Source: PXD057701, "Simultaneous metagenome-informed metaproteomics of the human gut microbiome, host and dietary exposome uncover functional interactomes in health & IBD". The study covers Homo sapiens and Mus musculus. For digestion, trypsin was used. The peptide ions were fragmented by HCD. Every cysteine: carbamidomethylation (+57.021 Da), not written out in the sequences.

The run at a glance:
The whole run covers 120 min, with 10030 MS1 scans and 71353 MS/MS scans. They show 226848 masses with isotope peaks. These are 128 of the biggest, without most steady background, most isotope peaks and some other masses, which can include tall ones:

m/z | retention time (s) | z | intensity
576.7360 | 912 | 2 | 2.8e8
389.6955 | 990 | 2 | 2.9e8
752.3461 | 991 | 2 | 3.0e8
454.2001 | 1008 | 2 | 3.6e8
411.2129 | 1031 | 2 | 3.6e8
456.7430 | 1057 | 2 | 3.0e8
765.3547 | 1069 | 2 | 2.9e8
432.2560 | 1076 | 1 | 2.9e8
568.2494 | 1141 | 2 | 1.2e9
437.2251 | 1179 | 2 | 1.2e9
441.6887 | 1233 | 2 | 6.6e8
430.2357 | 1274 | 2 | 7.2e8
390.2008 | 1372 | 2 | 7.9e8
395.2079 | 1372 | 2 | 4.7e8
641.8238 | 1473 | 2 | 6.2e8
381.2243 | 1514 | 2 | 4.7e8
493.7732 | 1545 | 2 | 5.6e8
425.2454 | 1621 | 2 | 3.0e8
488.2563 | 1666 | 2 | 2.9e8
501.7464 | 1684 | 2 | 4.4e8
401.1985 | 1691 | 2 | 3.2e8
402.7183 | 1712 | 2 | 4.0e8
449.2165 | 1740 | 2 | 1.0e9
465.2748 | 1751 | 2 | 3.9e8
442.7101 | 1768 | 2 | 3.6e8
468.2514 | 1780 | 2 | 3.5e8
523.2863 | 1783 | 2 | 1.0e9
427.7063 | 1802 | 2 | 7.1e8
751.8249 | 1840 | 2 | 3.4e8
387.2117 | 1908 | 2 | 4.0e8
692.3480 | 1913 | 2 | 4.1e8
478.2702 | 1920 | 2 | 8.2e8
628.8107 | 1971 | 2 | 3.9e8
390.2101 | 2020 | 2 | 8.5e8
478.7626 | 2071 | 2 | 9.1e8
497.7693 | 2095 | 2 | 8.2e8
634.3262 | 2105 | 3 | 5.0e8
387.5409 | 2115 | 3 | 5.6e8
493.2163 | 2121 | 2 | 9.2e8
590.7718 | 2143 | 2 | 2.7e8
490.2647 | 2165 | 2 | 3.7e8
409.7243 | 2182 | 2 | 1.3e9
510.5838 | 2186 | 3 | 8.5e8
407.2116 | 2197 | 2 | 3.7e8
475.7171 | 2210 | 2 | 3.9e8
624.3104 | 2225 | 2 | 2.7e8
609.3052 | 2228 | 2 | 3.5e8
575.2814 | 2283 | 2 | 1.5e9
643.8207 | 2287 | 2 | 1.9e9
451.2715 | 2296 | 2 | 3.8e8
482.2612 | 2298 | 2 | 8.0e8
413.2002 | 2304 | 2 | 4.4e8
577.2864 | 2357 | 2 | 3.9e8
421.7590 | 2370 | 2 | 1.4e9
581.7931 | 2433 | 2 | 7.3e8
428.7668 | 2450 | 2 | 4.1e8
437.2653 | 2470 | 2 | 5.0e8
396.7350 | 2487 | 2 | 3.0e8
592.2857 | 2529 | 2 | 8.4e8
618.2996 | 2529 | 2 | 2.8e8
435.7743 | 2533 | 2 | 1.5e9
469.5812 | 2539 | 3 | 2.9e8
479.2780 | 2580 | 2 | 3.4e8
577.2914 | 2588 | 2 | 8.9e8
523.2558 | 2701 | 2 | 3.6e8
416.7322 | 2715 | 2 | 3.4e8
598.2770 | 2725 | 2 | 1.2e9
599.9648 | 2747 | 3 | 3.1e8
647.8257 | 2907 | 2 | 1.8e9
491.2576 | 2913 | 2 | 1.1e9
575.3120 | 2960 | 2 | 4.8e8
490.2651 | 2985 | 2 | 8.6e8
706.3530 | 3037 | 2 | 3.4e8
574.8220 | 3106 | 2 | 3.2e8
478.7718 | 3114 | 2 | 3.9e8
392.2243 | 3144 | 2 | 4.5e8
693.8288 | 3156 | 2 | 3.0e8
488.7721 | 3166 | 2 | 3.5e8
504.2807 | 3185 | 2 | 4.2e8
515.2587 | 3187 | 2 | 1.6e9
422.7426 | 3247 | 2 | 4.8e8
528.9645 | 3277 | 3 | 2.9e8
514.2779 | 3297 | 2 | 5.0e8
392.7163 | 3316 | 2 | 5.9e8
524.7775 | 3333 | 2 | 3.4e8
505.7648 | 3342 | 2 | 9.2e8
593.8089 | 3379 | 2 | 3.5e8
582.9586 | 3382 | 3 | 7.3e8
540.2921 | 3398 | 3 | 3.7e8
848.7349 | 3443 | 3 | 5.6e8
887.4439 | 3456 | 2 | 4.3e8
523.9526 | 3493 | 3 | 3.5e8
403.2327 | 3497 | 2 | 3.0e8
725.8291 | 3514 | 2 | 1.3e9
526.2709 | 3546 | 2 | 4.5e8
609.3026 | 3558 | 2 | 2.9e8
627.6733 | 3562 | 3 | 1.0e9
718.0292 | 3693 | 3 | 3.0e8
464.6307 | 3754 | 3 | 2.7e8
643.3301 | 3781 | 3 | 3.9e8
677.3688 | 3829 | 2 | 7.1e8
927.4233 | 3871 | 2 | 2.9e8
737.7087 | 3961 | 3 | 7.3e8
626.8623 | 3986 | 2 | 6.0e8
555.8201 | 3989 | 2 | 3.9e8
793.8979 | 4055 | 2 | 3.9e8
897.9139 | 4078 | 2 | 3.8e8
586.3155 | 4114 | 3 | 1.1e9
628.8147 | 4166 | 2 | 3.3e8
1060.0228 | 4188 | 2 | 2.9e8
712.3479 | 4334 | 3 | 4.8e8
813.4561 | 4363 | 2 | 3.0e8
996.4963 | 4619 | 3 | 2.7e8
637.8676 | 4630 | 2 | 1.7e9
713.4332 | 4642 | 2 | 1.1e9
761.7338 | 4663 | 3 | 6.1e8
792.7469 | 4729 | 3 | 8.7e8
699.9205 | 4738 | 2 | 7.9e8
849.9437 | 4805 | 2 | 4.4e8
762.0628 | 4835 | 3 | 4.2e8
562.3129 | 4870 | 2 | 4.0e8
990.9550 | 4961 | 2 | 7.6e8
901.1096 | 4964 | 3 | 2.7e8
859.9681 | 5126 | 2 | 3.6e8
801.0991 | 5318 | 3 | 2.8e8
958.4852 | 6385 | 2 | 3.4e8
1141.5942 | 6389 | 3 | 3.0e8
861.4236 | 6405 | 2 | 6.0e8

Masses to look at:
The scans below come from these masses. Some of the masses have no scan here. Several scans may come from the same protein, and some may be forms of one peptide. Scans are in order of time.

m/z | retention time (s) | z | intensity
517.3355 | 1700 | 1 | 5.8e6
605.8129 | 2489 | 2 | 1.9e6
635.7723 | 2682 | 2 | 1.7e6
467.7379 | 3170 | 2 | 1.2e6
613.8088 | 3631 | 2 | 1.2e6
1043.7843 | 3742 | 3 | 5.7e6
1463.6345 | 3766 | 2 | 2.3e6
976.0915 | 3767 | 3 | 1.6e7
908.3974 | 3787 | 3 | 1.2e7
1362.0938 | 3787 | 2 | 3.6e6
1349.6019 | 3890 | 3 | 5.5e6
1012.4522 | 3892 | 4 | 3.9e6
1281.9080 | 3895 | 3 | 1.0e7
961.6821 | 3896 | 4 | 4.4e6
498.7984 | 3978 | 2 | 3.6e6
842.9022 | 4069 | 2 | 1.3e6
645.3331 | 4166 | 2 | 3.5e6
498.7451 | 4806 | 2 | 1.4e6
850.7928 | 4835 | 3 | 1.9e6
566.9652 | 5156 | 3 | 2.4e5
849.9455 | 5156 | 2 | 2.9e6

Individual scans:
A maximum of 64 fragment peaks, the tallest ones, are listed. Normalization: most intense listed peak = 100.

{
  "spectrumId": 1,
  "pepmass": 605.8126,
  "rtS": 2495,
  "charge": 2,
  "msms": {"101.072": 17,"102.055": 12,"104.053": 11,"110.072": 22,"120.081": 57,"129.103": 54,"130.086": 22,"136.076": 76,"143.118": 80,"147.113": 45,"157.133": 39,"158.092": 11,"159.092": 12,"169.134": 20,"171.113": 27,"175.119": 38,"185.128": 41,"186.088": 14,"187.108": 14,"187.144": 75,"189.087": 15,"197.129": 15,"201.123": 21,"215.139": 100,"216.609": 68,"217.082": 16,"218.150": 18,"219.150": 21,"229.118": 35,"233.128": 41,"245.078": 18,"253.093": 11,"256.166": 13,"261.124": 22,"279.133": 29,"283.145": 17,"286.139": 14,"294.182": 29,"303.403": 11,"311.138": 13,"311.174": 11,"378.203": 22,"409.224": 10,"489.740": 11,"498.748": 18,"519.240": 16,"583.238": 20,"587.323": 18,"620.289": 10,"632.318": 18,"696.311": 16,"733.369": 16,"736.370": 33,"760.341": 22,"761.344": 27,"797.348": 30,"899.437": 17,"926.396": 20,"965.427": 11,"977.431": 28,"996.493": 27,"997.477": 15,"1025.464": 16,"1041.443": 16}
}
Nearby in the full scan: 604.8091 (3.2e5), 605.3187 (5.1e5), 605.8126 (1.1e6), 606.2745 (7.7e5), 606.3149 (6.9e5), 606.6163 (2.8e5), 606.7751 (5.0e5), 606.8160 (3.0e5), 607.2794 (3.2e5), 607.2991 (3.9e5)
Suggested sequence: TIPYTGCGTIK (prob. 0.75)
Protein: Scavenger receptor cysteine-rich domain-containing protein DMBT1 (Dmbt1, Q60997, Mus musculus), if the peptide is right
Peak assignments:
y1-H2O 129.103
y1-NH3 130.086
imm Y 136.076
y1 147.113
a2 187.144
b2-H2O 197.129
b2 215.139
b3-H2O 294.182
y9-H2O^2+ 489.740
y9^2+ 498.748
y7 736.370
y8 899.437
y9 996.493

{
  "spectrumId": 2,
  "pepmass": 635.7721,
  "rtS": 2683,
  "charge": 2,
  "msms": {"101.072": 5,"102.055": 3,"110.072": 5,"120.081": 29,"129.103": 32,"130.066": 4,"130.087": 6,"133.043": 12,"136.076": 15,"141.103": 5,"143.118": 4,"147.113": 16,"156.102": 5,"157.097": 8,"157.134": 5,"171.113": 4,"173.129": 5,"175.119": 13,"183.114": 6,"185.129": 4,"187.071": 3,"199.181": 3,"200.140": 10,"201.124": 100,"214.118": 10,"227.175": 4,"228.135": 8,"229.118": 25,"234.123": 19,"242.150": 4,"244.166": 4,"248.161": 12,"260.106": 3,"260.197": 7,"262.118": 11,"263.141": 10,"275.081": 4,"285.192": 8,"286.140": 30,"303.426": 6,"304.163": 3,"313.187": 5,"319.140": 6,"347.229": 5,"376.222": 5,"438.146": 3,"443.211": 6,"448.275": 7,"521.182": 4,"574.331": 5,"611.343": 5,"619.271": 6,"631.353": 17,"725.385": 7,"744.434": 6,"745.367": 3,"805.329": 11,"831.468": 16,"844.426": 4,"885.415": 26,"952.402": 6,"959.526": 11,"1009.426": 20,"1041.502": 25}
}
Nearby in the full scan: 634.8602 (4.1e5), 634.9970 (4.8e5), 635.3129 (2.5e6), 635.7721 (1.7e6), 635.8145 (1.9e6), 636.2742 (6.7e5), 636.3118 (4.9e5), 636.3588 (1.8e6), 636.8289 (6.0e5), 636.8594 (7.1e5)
Suggested sequence: NFGFGEGEEER (prob. 0.99)
Protein: Solute carrier family 13 member 2 (Slc13a2, Q9ES88, Mus musculus)
Peak assignments:
imm E 102.055
imm F 120.081
y1 175.119
a2 234.123
b2 262.118
y2 304.163
b3 319.140
y5 619.271
y7 805.329
y8 952.402
y9 1009.426

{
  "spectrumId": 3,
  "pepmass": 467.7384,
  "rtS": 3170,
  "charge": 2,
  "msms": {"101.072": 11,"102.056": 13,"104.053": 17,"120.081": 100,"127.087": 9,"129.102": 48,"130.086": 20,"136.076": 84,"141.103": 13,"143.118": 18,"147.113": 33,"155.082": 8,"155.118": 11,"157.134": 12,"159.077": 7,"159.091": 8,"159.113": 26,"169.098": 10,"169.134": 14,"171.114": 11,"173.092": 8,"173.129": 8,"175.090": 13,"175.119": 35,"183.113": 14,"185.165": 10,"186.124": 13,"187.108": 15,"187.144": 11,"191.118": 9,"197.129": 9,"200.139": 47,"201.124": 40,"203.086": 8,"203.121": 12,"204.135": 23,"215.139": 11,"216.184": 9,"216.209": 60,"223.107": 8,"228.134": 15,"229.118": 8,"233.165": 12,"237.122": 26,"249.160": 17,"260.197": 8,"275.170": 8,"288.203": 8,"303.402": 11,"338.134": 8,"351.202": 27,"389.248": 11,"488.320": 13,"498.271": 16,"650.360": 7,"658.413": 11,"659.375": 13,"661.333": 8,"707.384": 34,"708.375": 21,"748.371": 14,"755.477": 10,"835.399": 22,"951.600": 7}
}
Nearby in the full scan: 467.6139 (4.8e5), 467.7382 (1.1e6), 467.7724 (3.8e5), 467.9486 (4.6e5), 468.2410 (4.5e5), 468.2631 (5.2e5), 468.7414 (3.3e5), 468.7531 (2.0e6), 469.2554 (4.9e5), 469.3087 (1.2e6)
Suggested sequence: VSSYFFGK (prob. 0.99)
Protein: Broad substrate specificity ATP-binding cassette transporter ABCG2 (Abcg2, Q7TMS5, Mus musculus) (or a close relative)
Peak assignments:
imm F 120.081
y1-H2O 129.102
y1-NH3 130.086
imm Y 136.076
y1 147.113
a2 159.113
b2-H2O 169.098
y2-H2O 186.124
b2 187.108
y2 204.135
int. SSY 338.134
y3 351.202
y4 498.271
y5 661.333
y6 748.371
y7 835.399

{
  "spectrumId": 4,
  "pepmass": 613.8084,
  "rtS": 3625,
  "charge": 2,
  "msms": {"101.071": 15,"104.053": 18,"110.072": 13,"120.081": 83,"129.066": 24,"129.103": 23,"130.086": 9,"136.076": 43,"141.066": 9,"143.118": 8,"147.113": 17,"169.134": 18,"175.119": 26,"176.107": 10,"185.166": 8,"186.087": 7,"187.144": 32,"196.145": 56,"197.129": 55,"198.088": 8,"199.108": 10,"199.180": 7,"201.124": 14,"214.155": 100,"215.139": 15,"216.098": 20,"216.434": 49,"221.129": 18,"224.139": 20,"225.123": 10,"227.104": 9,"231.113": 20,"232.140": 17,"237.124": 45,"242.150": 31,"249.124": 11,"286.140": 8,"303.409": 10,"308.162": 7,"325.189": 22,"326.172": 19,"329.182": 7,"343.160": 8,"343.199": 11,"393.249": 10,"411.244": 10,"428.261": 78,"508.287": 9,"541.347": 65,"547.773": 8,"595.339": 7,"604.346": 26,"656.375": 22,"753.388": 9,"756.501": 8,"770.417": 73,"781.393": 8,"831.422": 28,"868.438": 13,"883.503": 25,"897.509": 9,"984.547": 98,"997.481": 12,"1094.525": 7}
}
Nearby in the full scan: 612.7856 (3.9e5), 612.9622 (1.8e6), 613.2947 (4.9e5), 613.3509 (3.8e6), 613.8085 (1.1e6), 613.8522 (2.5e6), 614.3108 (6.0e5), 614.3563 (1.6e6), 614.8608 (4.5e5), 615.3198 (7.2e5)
Suggested sequence: no confident match

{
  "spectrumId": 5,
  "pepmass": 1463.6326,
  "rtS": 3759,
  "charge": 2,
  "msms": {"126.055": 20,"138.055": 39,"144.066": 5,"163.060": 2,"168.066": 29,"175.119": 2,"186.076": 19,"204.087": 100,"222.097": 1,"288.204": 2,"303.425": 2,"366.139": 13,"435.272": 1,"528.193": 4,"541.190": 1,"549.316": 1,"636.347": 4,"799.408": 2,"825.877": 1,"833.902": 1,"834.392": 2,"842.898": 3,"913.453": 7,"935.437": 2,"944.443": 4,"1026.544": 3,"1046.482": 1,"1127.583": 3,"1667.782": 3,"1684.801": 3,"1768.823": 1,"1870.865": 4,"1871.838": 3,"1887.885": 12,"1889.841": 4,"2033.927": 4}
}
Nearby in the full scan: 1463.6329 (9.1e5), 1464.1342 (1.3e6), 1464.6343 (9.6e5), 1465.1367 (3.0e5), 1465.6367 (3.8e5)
Suggested sequence: QADNETINYSNFLR, carrying an N-glycan of composition HexNAc3Hex3Fuc1 (+1241.454 Da) at an undetermined site (prob. 0.90)
Protein: Scavenger receptor cysteine-rich domain-containing protein DMBT1 (Dmbt1, Q60997, Mus musculus)
Peak assignments:
HexNAc fragment oxonium 138.055
HexNAc fragment oxonium 144.066
HexNAc-2H2O oxonium 168.066
y1 175.119
HexNAc-H2O oxonium 186.076
HexNAc oxonium 204.087
y2 288.204
HexHexNAc oxonium 366.139
y3 435.272
Hex2HexNAc oxonium 528.193
b5-NH3 541.190
y4 549.316
y5 636.347
y6 799.408
Y0^2+ 842.898
y7 913.453
Y1^2+ 944.443
y8 1026.544
y9 1127.583
Y0 1684.801
Y1 1887.885
Y1+Fuc 2033.927

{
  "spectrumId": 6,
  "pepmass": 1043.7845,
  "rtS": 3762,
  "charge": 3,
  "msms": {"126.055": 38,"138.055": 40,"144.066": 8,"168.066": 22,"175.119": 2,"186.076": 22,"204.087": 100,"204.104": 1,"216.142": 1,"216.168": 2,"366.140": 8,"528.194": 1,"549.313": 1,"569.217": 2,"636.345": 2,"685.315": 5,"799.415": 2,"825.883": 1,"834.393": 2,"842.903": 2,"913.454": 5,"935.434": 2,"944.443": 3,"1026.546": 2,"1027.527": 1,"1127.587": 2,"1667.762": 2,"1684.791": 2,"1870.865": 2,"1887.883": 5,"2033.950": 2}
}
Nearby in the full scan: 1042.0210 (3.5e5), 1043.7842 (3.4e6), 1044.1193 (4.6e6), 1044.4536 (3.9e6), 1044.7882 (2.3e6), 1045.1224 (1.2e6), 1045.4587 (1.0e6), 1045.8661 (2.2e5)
Suggested sequence: QADNETINYSNFLR plus an N-glycan of composition HexNAc4Hex3Fuc1 (+1444.534 Da), site not determined (prob. 0.90)
Protein: Scavenger receptor cysteine-rich domain-containing protein DMBT1 (Dmbt1, Q60997, Mus musculus)
Peak assignments:
HexNAc fragment oxonium 138.055
HexNAc fragment oxonium 144.066
HexNAc-2H2O oxonium 168.066
y1 175.119
HexNAc-H2O oxonium 186.076
HexNAc oxonium 204.087
HexHexNAc oxonium 366.140
Hex2HexNAc oxonium 528.194
y4 549.313
y5 636.345
y6 799.415
Y0^2+ 842.903
y7 913.454
Y1^2+ 944.443
y8 1026.546
y9 1127.587
Y0 1684.791
Y1 1887.883
Y1+Fuc 2033.950

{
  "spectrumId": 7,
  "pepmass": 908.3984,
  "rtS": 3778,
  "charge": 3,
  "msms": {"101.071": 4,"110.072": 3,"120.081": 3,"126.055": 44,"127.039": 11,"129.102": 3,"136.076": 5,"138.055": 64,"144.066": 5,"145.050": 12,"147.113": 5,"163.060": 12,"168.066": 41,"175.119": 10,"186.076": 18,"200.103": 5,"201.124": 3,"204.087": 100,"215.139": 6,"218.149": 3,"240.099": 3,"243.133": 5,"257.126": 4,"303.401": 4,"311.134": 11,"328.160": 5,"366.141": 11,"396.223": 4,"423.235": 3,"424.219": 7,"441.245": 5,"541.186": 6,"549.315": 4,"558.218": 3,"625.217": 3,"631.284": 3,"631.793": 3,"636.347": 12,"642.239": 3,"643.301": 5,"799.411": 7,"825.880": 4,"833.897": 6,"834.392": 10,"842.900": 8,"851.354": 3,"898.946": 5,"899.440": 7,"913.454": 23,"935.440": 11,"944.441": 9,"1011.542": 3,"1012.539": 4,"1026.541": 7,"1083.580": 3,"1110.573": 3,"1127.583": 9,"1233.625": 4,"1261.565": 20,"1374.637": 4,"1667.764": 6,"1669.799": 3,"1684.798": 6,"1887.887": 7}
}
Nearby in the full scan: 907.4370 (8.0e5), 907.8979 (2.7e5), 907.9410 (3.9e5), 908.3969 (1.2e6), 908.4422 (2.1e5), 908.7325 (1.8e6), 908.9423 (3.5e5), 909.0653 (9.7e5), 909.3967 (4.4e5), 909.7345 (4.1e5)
Suggested sequence: QADNETINYSNFLR plus an N-glycan near 1038 Da; its composition is open (prob. 0.90)
Protein: Scavenger receptor cysteine-rich domain-containing protein DMBT1 (Dmbt1, Q60997, Mus musculus)
Peak assignments:
a1 101.071
imm F 120.081
imm Y 136.076
HexNAc fragment oxonium 138.055
HexNAc fragment oxonium 144.066
HexNAc-2H2O oxonium 168.066
y1 175.119
HexNAc-H2O oxonium 186.076
b2 200.103
HexNAc oxonium 204.087
int. TI 215.139
HexHexNAc oxonium 366.141
b5-NH3 541.186
y4 549.315
b5 558.218
y5 636.347
b6-NH3 642.239
y6 799.411
Y0^2+ 842.900
y7 913.454
Y1^2+ 944.441
y8 1026.541
y9 1127.583
Y0 1684.798
Y1 1887.887

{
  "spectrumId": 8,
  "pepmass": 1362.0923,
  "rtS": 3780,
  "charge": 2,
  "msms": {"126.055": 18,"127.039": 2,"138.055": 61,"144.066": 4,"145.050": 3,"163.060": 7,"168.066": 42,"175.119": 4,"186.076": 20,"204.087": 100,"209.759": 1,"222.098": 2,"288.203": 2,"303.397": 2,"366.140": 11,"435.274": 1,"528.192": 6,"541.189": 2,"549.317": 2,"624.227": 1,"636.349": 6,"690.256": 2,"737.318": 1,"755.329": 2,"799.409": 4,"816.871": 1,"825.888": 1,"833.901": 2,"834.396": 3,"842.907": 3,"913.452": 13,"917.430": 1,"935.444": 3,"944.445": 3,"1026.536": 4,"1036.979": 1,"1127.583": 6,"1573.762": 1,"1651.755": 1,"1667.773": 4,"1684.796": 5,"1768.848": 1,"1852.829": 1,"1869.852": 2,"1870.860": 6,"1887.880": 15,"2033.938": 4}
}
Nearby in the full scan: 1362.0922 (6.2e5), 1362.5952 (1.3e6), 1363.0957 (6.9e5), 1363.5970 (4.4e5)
Suggested sequence: QADNETINYSNFLR + an N-glycan of composition HexNAc2Hex3Fuc1 (+1038.375 Da) (site open) (prob. 0.90)
Protein: Scavenger receptor cysteine-rich domain-containing protein DMBT1 (Dmbt1, Q60997, Mus musculus)
Peak assignments:
HexNAc fragment oxonium 138.055
HexNAc fragment oxonium 144.066
HexNAc-2H2O oxonium 168.066
y1 175.119
HexNAc-H2O oxonium 186.076
HexNAc oxonium 204.087
y2 288.203
HexHexNAc oxonium 366.140
y3 435.274
Hex2HexNAc oxonium 528.192
b5-NH3 541.189
y4 549.317
y5 636.349
y6 799.409
Y0^2+ 842.907
y7 913.452
Y1^2+ 944.445
y8 1026.536
y9 1127.583
Y0 1684.796
Y1 1887.880
Y1+Fuc 2033.938

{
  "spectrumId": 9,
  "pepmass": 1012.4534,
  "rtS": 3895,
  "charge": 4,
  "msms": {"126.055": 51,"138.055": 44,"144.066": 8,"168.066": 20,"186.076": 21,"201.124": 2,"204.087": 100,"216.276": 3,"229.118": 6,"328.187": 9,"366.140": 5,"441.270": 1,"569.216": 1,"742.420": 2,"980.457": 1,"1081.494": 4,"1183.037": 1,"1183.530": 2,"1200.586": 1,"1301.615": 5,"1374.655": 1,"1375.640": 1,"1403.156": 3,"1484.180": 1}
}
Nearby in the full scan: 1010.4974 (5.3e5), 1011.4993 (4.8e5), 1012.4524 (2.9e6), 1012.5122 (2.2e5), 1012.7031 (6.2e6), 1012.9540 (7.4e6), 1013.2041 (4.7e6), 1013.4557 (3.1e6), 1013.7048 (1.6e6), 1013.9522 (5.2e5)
Suggested sequence: DLVIPGWN[+1647.6132]SSYHCQPQITQR (prob. 0.90)
Protein: Scavenger receptor cysteine-rich domain-containing protein DMBT1 (Dmbt1, Q60997, Mus musculus)
Peak assignments:
HexNAc fragment oxonium 138.055
HexNAc fragment oxonium 144.066
HexNAc-2H2O oxonium 168.066
HexNAc-H2O oxonium 186.076
a2 201.124
HexNAc oxonium 204.087
b2 229.118
b3 328.187
HexHexNAc oxonium 366.140
b4 441.270
y6 742.420
Y1^2+ 1301.615
Y1+Fuc^2+ 1374.655
Y2^2+ 1403.156
Y3^2+ 1484.180

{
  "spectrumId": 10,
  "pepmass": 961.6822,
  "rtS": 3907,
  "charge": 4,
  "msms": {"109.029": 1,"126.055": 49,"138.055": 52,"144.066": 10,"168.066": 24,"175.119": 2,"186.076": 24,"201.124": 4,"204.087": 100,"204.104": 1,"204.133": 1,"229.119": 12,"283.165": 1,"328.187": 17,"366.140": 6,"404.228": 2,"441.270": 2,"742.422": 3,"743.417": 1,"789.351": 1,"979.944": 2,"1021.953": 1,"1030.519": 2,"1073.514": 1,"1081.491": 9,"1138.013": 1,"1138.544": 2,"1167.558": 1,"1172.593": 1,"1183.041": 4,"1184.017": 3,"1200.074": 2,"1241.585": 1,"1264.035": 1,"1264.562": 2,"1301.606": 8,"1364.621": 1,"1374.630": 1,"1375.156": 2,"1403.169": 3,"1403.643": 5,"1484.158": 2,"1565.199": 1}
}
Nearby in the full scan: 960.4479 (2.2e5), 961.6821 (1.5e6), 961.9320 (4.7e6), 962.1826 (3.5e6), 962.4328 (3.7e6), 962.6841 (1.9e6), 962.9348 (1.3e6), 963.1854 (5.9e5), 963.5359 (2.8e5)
Suggested sequence: DLVIPGWN[+1444.5339]SSYHCQPQITQR (prob. 0.90)
Protein: Scavenger receptor cysteine-rich domain-containing protein DMBT1 (Dmbt1, Q60997, Mus musculus)
Peak assignments:
HexNAc fragment oxonium 138.055
HexNAc fragment oxonium 144.066
HexNAc-2H2O oxonium 168.066
y1 175.119
HexNAc-H2O oxonium 186.076
a2 201.124
HexNAc oxonium 204.087
b2 229.119
b3 328.187
HexHexNAc oxonium 366.140
y3 404.228
b4 441.270
y6 742.422
y16^2+ 979.944
y8 1030.519
y9 1167.558
Y0^2+ 1200.074
Y1^2+ 1301.606
Y1+Fuc^2+ 1374.630
Y2^2+ 1403.169
Y4^2+ 1565.199

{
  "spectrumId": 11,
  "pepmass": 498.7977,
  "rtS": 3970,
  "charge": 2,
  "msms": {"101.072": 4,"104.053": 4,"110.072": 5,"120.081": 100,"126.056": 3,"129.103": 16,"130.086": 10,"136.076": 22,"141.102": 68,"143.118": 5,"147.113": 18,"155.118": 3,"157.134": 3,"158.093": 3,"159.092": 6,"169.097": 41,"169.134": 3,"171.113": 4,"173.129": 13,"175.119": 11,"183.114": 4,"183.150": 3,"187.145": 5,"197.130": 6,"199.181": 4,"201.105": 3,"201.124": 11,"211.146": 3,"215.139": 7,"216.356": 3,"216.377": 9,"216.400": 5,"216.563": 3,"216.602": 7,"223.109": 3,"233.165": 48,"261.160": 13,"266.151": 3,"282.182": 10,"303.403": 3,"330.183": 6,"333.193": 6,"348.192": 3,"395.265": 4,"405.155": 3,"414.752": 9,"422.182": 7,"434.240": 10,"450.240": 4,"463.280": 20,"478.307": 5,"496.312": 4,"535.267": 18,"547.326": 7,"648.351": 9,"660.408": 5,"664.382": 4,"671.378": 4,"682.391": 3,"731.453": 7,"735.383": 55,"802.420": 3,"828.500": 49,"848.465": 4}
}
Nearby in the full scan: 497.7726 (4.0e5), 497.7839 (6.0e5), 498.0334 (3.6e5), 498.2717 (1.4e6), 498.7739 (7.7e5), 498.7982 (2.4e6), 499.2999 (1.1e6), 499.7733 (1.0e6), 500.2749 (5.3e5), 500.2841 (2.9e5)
Suggested sequence: APPAILTWK (prob. 0.99)
Protein: Solute carrier family 13 member 2 (Slc13a2, Q9ES88, Mus musculus)
Peak assignments:
y1-H2O 129.103
y1-NH3 130.086
a2 141.102
y1 147.113
imm W 159.092
b2 169.097
b3 266.151
int. PAI 282.182
y2 333.193
int. PAIL 395.265
y7^2+ 414.752
y3 434.240
y8^2+ 463.280
int. PAILT 496.312
y4 547.326
y5 660.408
int. PAILTW 682.391
y6 731.453
y7 828.500

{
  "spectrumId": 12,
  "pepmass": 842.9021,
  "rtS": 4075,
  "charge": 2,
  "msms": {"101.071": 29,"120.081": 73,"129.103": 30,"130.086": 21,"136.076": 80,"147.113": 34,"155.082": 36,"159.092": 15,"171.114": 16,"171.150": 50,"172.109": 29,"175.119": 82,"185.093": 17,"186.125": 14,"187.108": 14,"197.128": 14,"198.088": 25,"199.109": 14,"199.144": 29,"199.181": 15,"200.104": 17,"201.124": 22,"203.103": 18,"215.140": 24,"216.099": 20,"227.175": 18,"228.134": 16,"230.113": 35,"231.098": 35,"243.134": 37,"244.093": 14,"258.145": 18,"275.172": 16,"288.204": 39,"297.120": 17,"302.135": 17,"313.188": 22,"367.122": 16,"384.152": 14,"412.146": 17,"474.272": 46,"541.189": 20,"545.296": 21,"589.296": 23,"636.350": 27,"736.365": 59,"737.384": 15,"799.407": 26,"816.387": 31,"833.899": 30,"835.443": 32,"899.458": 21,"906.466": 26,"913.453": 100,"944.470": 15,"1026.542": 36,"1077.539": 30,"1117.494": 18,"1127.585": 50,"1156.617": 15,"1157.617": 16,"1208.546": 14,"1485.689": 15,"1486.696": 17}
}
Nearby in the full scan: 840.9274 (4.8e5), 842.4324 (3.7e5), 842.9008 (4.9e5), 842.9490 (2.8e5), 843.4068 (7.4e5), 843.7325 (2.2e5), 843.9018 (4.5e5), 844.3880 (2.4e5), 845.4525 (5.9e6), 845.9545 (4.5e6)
Suggested sequence: QADNETINYSNFLR (prob. 0.99)
Protein: Scavenger receptor cysteine-rich domain-containing protein DMBT1 (Dmbt1, Q60997, Mus musculus)
Peak assignments:
a1 101.071
imm F 120.081
imm Y 136.076
a2 172.109
y1 175.119
b2 200.104
y2 288.204
b3-H2O 297.120
b4-NH3 412.146
b5-NH3 541.189
y5 636.350
y6 799.407
prec-H2O^2+ 833.899
y7 913.453
y8 1026.542
y9 1127.585
y12 1485.689
y12 isotope 1486.696

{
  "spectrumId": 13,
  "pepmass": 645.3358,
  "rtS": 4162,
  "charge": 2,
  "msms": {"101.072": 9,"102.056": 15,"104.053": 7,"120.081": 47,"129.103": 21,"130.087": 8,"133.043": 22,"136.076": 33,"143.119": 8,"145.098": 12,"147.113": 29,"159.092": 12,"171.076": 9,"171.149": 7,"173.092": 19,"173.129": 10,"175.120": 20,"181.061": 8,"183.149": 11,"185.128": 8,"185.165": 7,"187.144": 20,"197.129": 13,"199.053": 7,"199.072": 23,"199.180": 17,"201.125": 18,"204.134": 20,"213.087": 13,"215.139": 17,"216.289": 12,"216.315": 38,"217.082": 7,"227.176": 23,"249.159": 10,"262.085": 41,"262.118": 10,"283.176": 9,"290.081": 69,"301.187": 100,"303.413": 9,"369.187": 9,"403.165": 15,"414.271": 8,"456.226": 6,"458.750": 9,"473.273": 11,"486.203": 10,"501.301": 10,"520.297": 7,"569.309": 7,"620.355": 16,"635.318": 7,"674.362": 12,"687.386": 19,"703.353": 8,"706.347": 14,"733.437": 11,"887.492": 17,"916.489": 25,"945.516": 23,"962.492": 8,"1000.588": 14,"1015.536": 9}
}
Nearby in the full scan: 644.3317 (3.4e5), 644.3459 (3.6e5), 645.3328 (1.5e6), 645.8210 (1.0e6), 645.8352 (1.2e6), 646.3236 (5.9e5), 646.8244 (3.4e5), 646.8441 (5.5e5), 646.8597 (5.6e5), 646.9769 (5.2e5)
Suggested sequence: CEITVWSLPGK (prob. 0.99)
Protein: Syncollin (Sycn, Q8VCK7, Mus musculus)
Peak assignments:
imm E 102.056
y1-H2O 129.103
y1-NH3 130.087
a1 133.043
y1 147.113
imm W 159.092
y2 204.134
a2 262.085
y3-H2O 283.176
b2 290.081
y3 301.187
b3 403.165
y4 414.271
b4-H2O 486.203
y5 501.301
y6 687.386
y8 887.492
y9 1000.588

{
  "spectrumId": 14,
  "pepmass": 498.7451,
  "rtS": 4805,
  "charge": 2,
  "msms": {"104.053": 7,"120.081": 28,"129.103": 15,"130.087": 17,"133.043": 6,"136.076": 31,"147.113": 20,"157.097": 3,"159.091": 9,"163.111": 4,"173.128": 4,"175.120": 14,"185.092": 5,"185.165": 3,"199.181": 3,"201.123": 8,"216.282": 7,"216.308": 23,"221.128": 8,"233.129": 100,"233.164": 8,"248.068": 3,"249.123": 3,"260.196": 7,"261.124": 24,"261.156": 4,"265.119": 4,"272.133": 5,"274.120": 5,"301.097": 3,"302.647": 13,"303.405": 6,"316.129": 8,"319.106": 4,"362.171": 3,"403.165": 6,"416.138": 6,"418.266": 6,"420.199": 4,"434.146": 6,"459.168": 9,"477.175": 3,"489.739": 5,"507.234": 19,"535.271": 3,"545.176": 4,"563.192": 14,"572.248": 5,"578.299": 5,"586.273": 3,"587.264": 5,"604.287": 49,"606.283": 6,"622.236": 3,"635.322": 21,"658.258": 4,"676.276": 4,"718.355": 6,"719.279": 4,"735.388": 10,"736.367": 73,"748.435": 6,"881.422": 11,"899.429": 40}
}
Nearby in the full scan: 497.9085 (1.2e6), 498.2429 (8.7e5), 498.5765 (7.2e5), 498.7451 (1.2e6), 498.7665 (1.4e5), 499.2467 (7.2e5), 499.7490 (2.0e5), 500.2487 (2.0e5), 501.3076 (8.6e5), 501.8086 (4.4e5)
Suggested sequence: PYTGCGTIK (prob. 0.99)
Protein: Scavenger receptor cysteine-rich domain-containing protein DMBT1 (Dmbt1, Q60997, Mus musculus)
Peak assignments:
y1-H2O 129.103
y1-NH3 130.087
imm C(cam) 133.043
imm Y 136.076
y1 147.113
y4-NH3^2+ 201.123
a2 233.129
y2 260.196
b2 261.124
int. YT 265.119
int. TGC-H2O 301.097
int. TGC 319.106
b3 362.171
y4 418.266
prec-H2O^2+ 489.739
y5 578.299
y6 635.322
y7-H2O 718.355
b7-H2O 719.279
y7 736.367
y8-H2O 881.422
y8 899.429

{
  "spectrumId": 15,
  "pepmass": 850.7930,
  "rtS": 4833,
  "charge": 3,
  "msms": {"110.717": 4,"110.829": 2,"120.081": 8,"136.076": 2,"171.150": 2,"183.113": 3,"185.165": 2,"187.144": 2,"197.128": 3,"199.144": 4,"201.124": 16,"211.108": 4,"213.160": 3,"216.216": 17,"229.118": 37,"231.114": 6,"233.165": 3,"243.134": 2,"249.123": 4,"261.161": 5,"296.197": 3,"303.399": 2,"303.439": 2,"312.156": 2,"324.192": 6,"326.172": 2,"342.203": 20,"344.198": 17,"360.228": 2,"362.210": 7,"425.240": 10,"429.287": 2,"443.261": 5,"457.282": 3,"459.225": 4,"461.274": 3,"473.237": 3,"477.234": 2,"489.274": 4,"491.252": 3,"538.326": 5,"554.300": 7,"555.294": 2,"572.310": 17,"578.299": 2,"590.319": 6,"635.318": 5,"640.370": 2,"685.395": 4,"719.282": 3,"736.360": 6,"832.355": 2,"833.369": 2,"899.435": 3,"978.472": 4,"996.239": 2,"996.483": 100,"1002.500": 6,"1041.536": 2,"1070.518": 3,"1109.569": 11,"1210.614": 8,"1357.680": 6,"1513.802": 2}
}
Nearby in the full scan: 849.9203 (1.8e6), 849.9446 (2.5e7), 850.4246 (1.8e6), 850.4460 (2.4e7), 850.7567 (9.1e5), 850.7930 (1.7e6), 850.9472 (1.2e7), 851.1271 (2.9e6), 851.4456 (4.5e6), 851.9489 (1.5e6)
Relative to scan 14, the neutral mass is about 1553.88 Da heavier. The peaks in common include that scan's y5, y6, y7 and y8.
Suggested sequence: QPQITQREVIFTIPYTGCGTIK (prob. 0.90)
Protein: Scavenger receptor cysteine-rich domain-containing protein DMBT1 (Dmbt1, Q60997, Mus musculus)
Peak assignments:
imm F 120.081
imm Y 136.076
int. VI-CO 185.165
y4-NH3^2+ 201.124
int. EV-H2O 211.108
int. VI 213.160
int. EV 229.118
int. FT-H2O 231.114
int. IF-CO 233.165
int. FT 249.123
int. IF 261.161
int. EVI-H2O 324.192
int. EVI 342.203
int. IFT-H2O 344.198
int. VIF 360.228
int. IFT 362.210
int. VIFT 461.274
int. EVIF 489.274
b8^2+ 491.252
y10^2+ 555.294
y5 578.299
y6 635.318
y7 736.360
y8 899.435
y9-H2O 978.472
y9 996.483
y10 1109.569
y11 1210.614
y12 1357.680

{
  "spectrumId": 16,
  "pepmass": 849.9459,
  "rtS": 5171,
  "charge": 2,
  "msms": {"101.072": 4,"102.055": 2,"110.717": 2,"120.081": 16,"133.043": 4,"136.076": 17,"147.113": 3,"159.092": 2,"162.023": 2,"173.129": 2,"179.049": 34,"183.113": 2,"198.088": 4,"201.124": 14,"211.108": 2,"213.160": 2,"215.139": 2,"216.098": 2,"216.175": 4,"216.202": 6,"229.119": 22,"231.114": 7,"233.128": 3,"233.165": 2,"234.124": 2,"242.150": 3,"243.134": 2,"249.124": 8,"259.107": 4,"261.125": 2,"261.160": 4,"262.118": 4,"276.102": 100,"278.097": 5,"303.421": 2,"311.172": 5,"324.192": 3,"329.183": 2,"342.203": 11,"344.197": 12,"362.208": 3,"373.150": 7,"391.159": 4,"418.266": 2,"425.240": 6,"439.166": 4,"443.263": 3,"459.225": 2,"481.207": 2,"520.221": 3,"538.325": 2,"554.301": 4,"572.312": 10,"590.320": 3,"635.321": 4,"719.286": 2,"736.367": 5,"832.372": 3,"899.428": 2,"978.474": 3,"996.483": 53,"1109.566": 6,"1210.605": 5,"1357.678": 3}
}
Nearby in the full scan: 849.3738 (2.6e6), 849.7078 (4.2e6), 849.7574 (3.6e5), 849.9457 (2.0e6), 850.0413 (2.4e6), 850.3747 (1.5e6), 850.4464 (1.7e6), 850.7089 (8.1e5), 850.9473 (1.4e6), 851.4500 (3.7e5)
Compared with scan 14, this peptide measures about 702.40 Da heavier. The peaks in common include that scan's y1, y4, y6, y7 and y8.
Suggested sequence: EVIFTIPYTGCGTIK (prob. 0.99)
Protein: Scavenger receptor cysteine-rich domain-containing protein DMBT1 (Dmbt1, Q60997, Mus musculus)
Peak assignments:
a1 102.055
imm F 120.081
imm C(cam) 133.043
imm Y 136.076
y1 147.113
a2 201.124
b2-H2O 211.108
b2 229.119
b3-H2O 324.192
b3 342.203
int. IFT-H2O 344.197
int. IFT 362.208
y4 418.266
b5-H2O 572.312
b5 590.320
y6 635.321
y7 736.367
y8 899.428
y9-H2O 978.474
y9 996.483
y10 1109.566
y11 1210.605
y12 1357.678

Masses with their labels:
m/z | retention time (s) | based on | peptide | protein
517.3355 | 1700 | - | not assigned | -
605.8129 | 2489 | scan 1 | TIPYTGCGTIK (uncertain) | Dmbt1, if the peptide is right
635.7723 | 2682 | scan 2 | NFGFGEGEEER | Slc13a2
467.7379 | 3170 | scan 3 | VSSYFFGK | Abcg2 (or a close relative)
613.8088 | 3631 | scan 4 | not assigned | -
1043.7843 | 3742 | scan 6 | QADNETINYSNFLR with an N-glycan of composition HexNAc4Hex3Fuc1 (+1444.534 Da); the site is not settled | Dmbt1
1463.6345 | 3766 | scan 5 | QADNETINYSNFLR plus an N-glycan of composition HexNAc3Hex3Fuc1 (+1241.454 Da), site not determined | Dmbt1
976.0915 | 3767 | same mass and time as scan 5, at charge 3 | QADNETINYSNFLR with an N-glycan of composition HexNAc3Hex3Fuc1 (+1241.454 Da); the site is not settled | Dmbt1
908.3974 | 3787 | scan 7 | QADNETINYSNFLR carrying about 1038 Da of N-glycan of unsettled composition | Dmbt1
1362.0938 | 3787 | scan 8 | QADNETINYSNFLR, carrying an N-glycan of composition HexNAc2Hex3Fuc1 (+1038.375 Da) at an undetermined site | Dmbt1
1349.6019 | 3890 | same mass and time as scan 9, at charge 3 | DLVIPGWN[+1647.6132]SSYHCQPQITQR | Dmbt1
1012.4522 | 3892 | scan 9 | DLVIPGWN[+1647.6132]SSYHCQPQITQR | Dmbt1
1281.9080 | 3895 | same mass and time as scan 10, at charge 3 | DLVIPGWN[+1444.5339]SSYHCQPQITQR | Dmbt1
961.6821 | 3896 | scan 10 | DLVIPGWN[+1444.5339]SSYHCQPQITQR | Dmbt1
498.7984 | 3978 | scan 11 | APPAILTWK | Slc13a2
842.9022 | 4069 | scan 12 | QADNETINYSNFLR | Dmbt1
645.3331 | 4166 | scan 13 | CEITVWSLPGK | Sycn
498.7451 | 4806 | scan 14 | PYTGCGTIK | Dmbt1
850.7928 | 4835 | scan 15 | QPQITQREVIFTIPYTGCGTIK | Dmbt1
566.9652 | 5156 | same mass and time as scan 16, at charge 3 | EVIFTIPYTGCGTIK | Dmbt1
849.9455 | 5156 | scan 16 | EVIFTIPYTGCGTIK | Dmbt1

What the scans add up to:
- Scans 2 and 11: 2 peptides of Solute carrier family 13 member 2 (Slc13a2, Q9ES88, Mus musculus). These scans cover residues 292-302 and 398-406 of its 586 residues.
- Scans 5, 6, 7, 8, 9, 10, 12, 14, 15 and 16: 5 peptides of Scavenger receptor cysteine-rich domain-containing protein DMBT1 (Dmbt1, Q60997, Mus musculus). These scans cover residues 1775-1823 of its 2085 residues. Scan 1 may belong here too.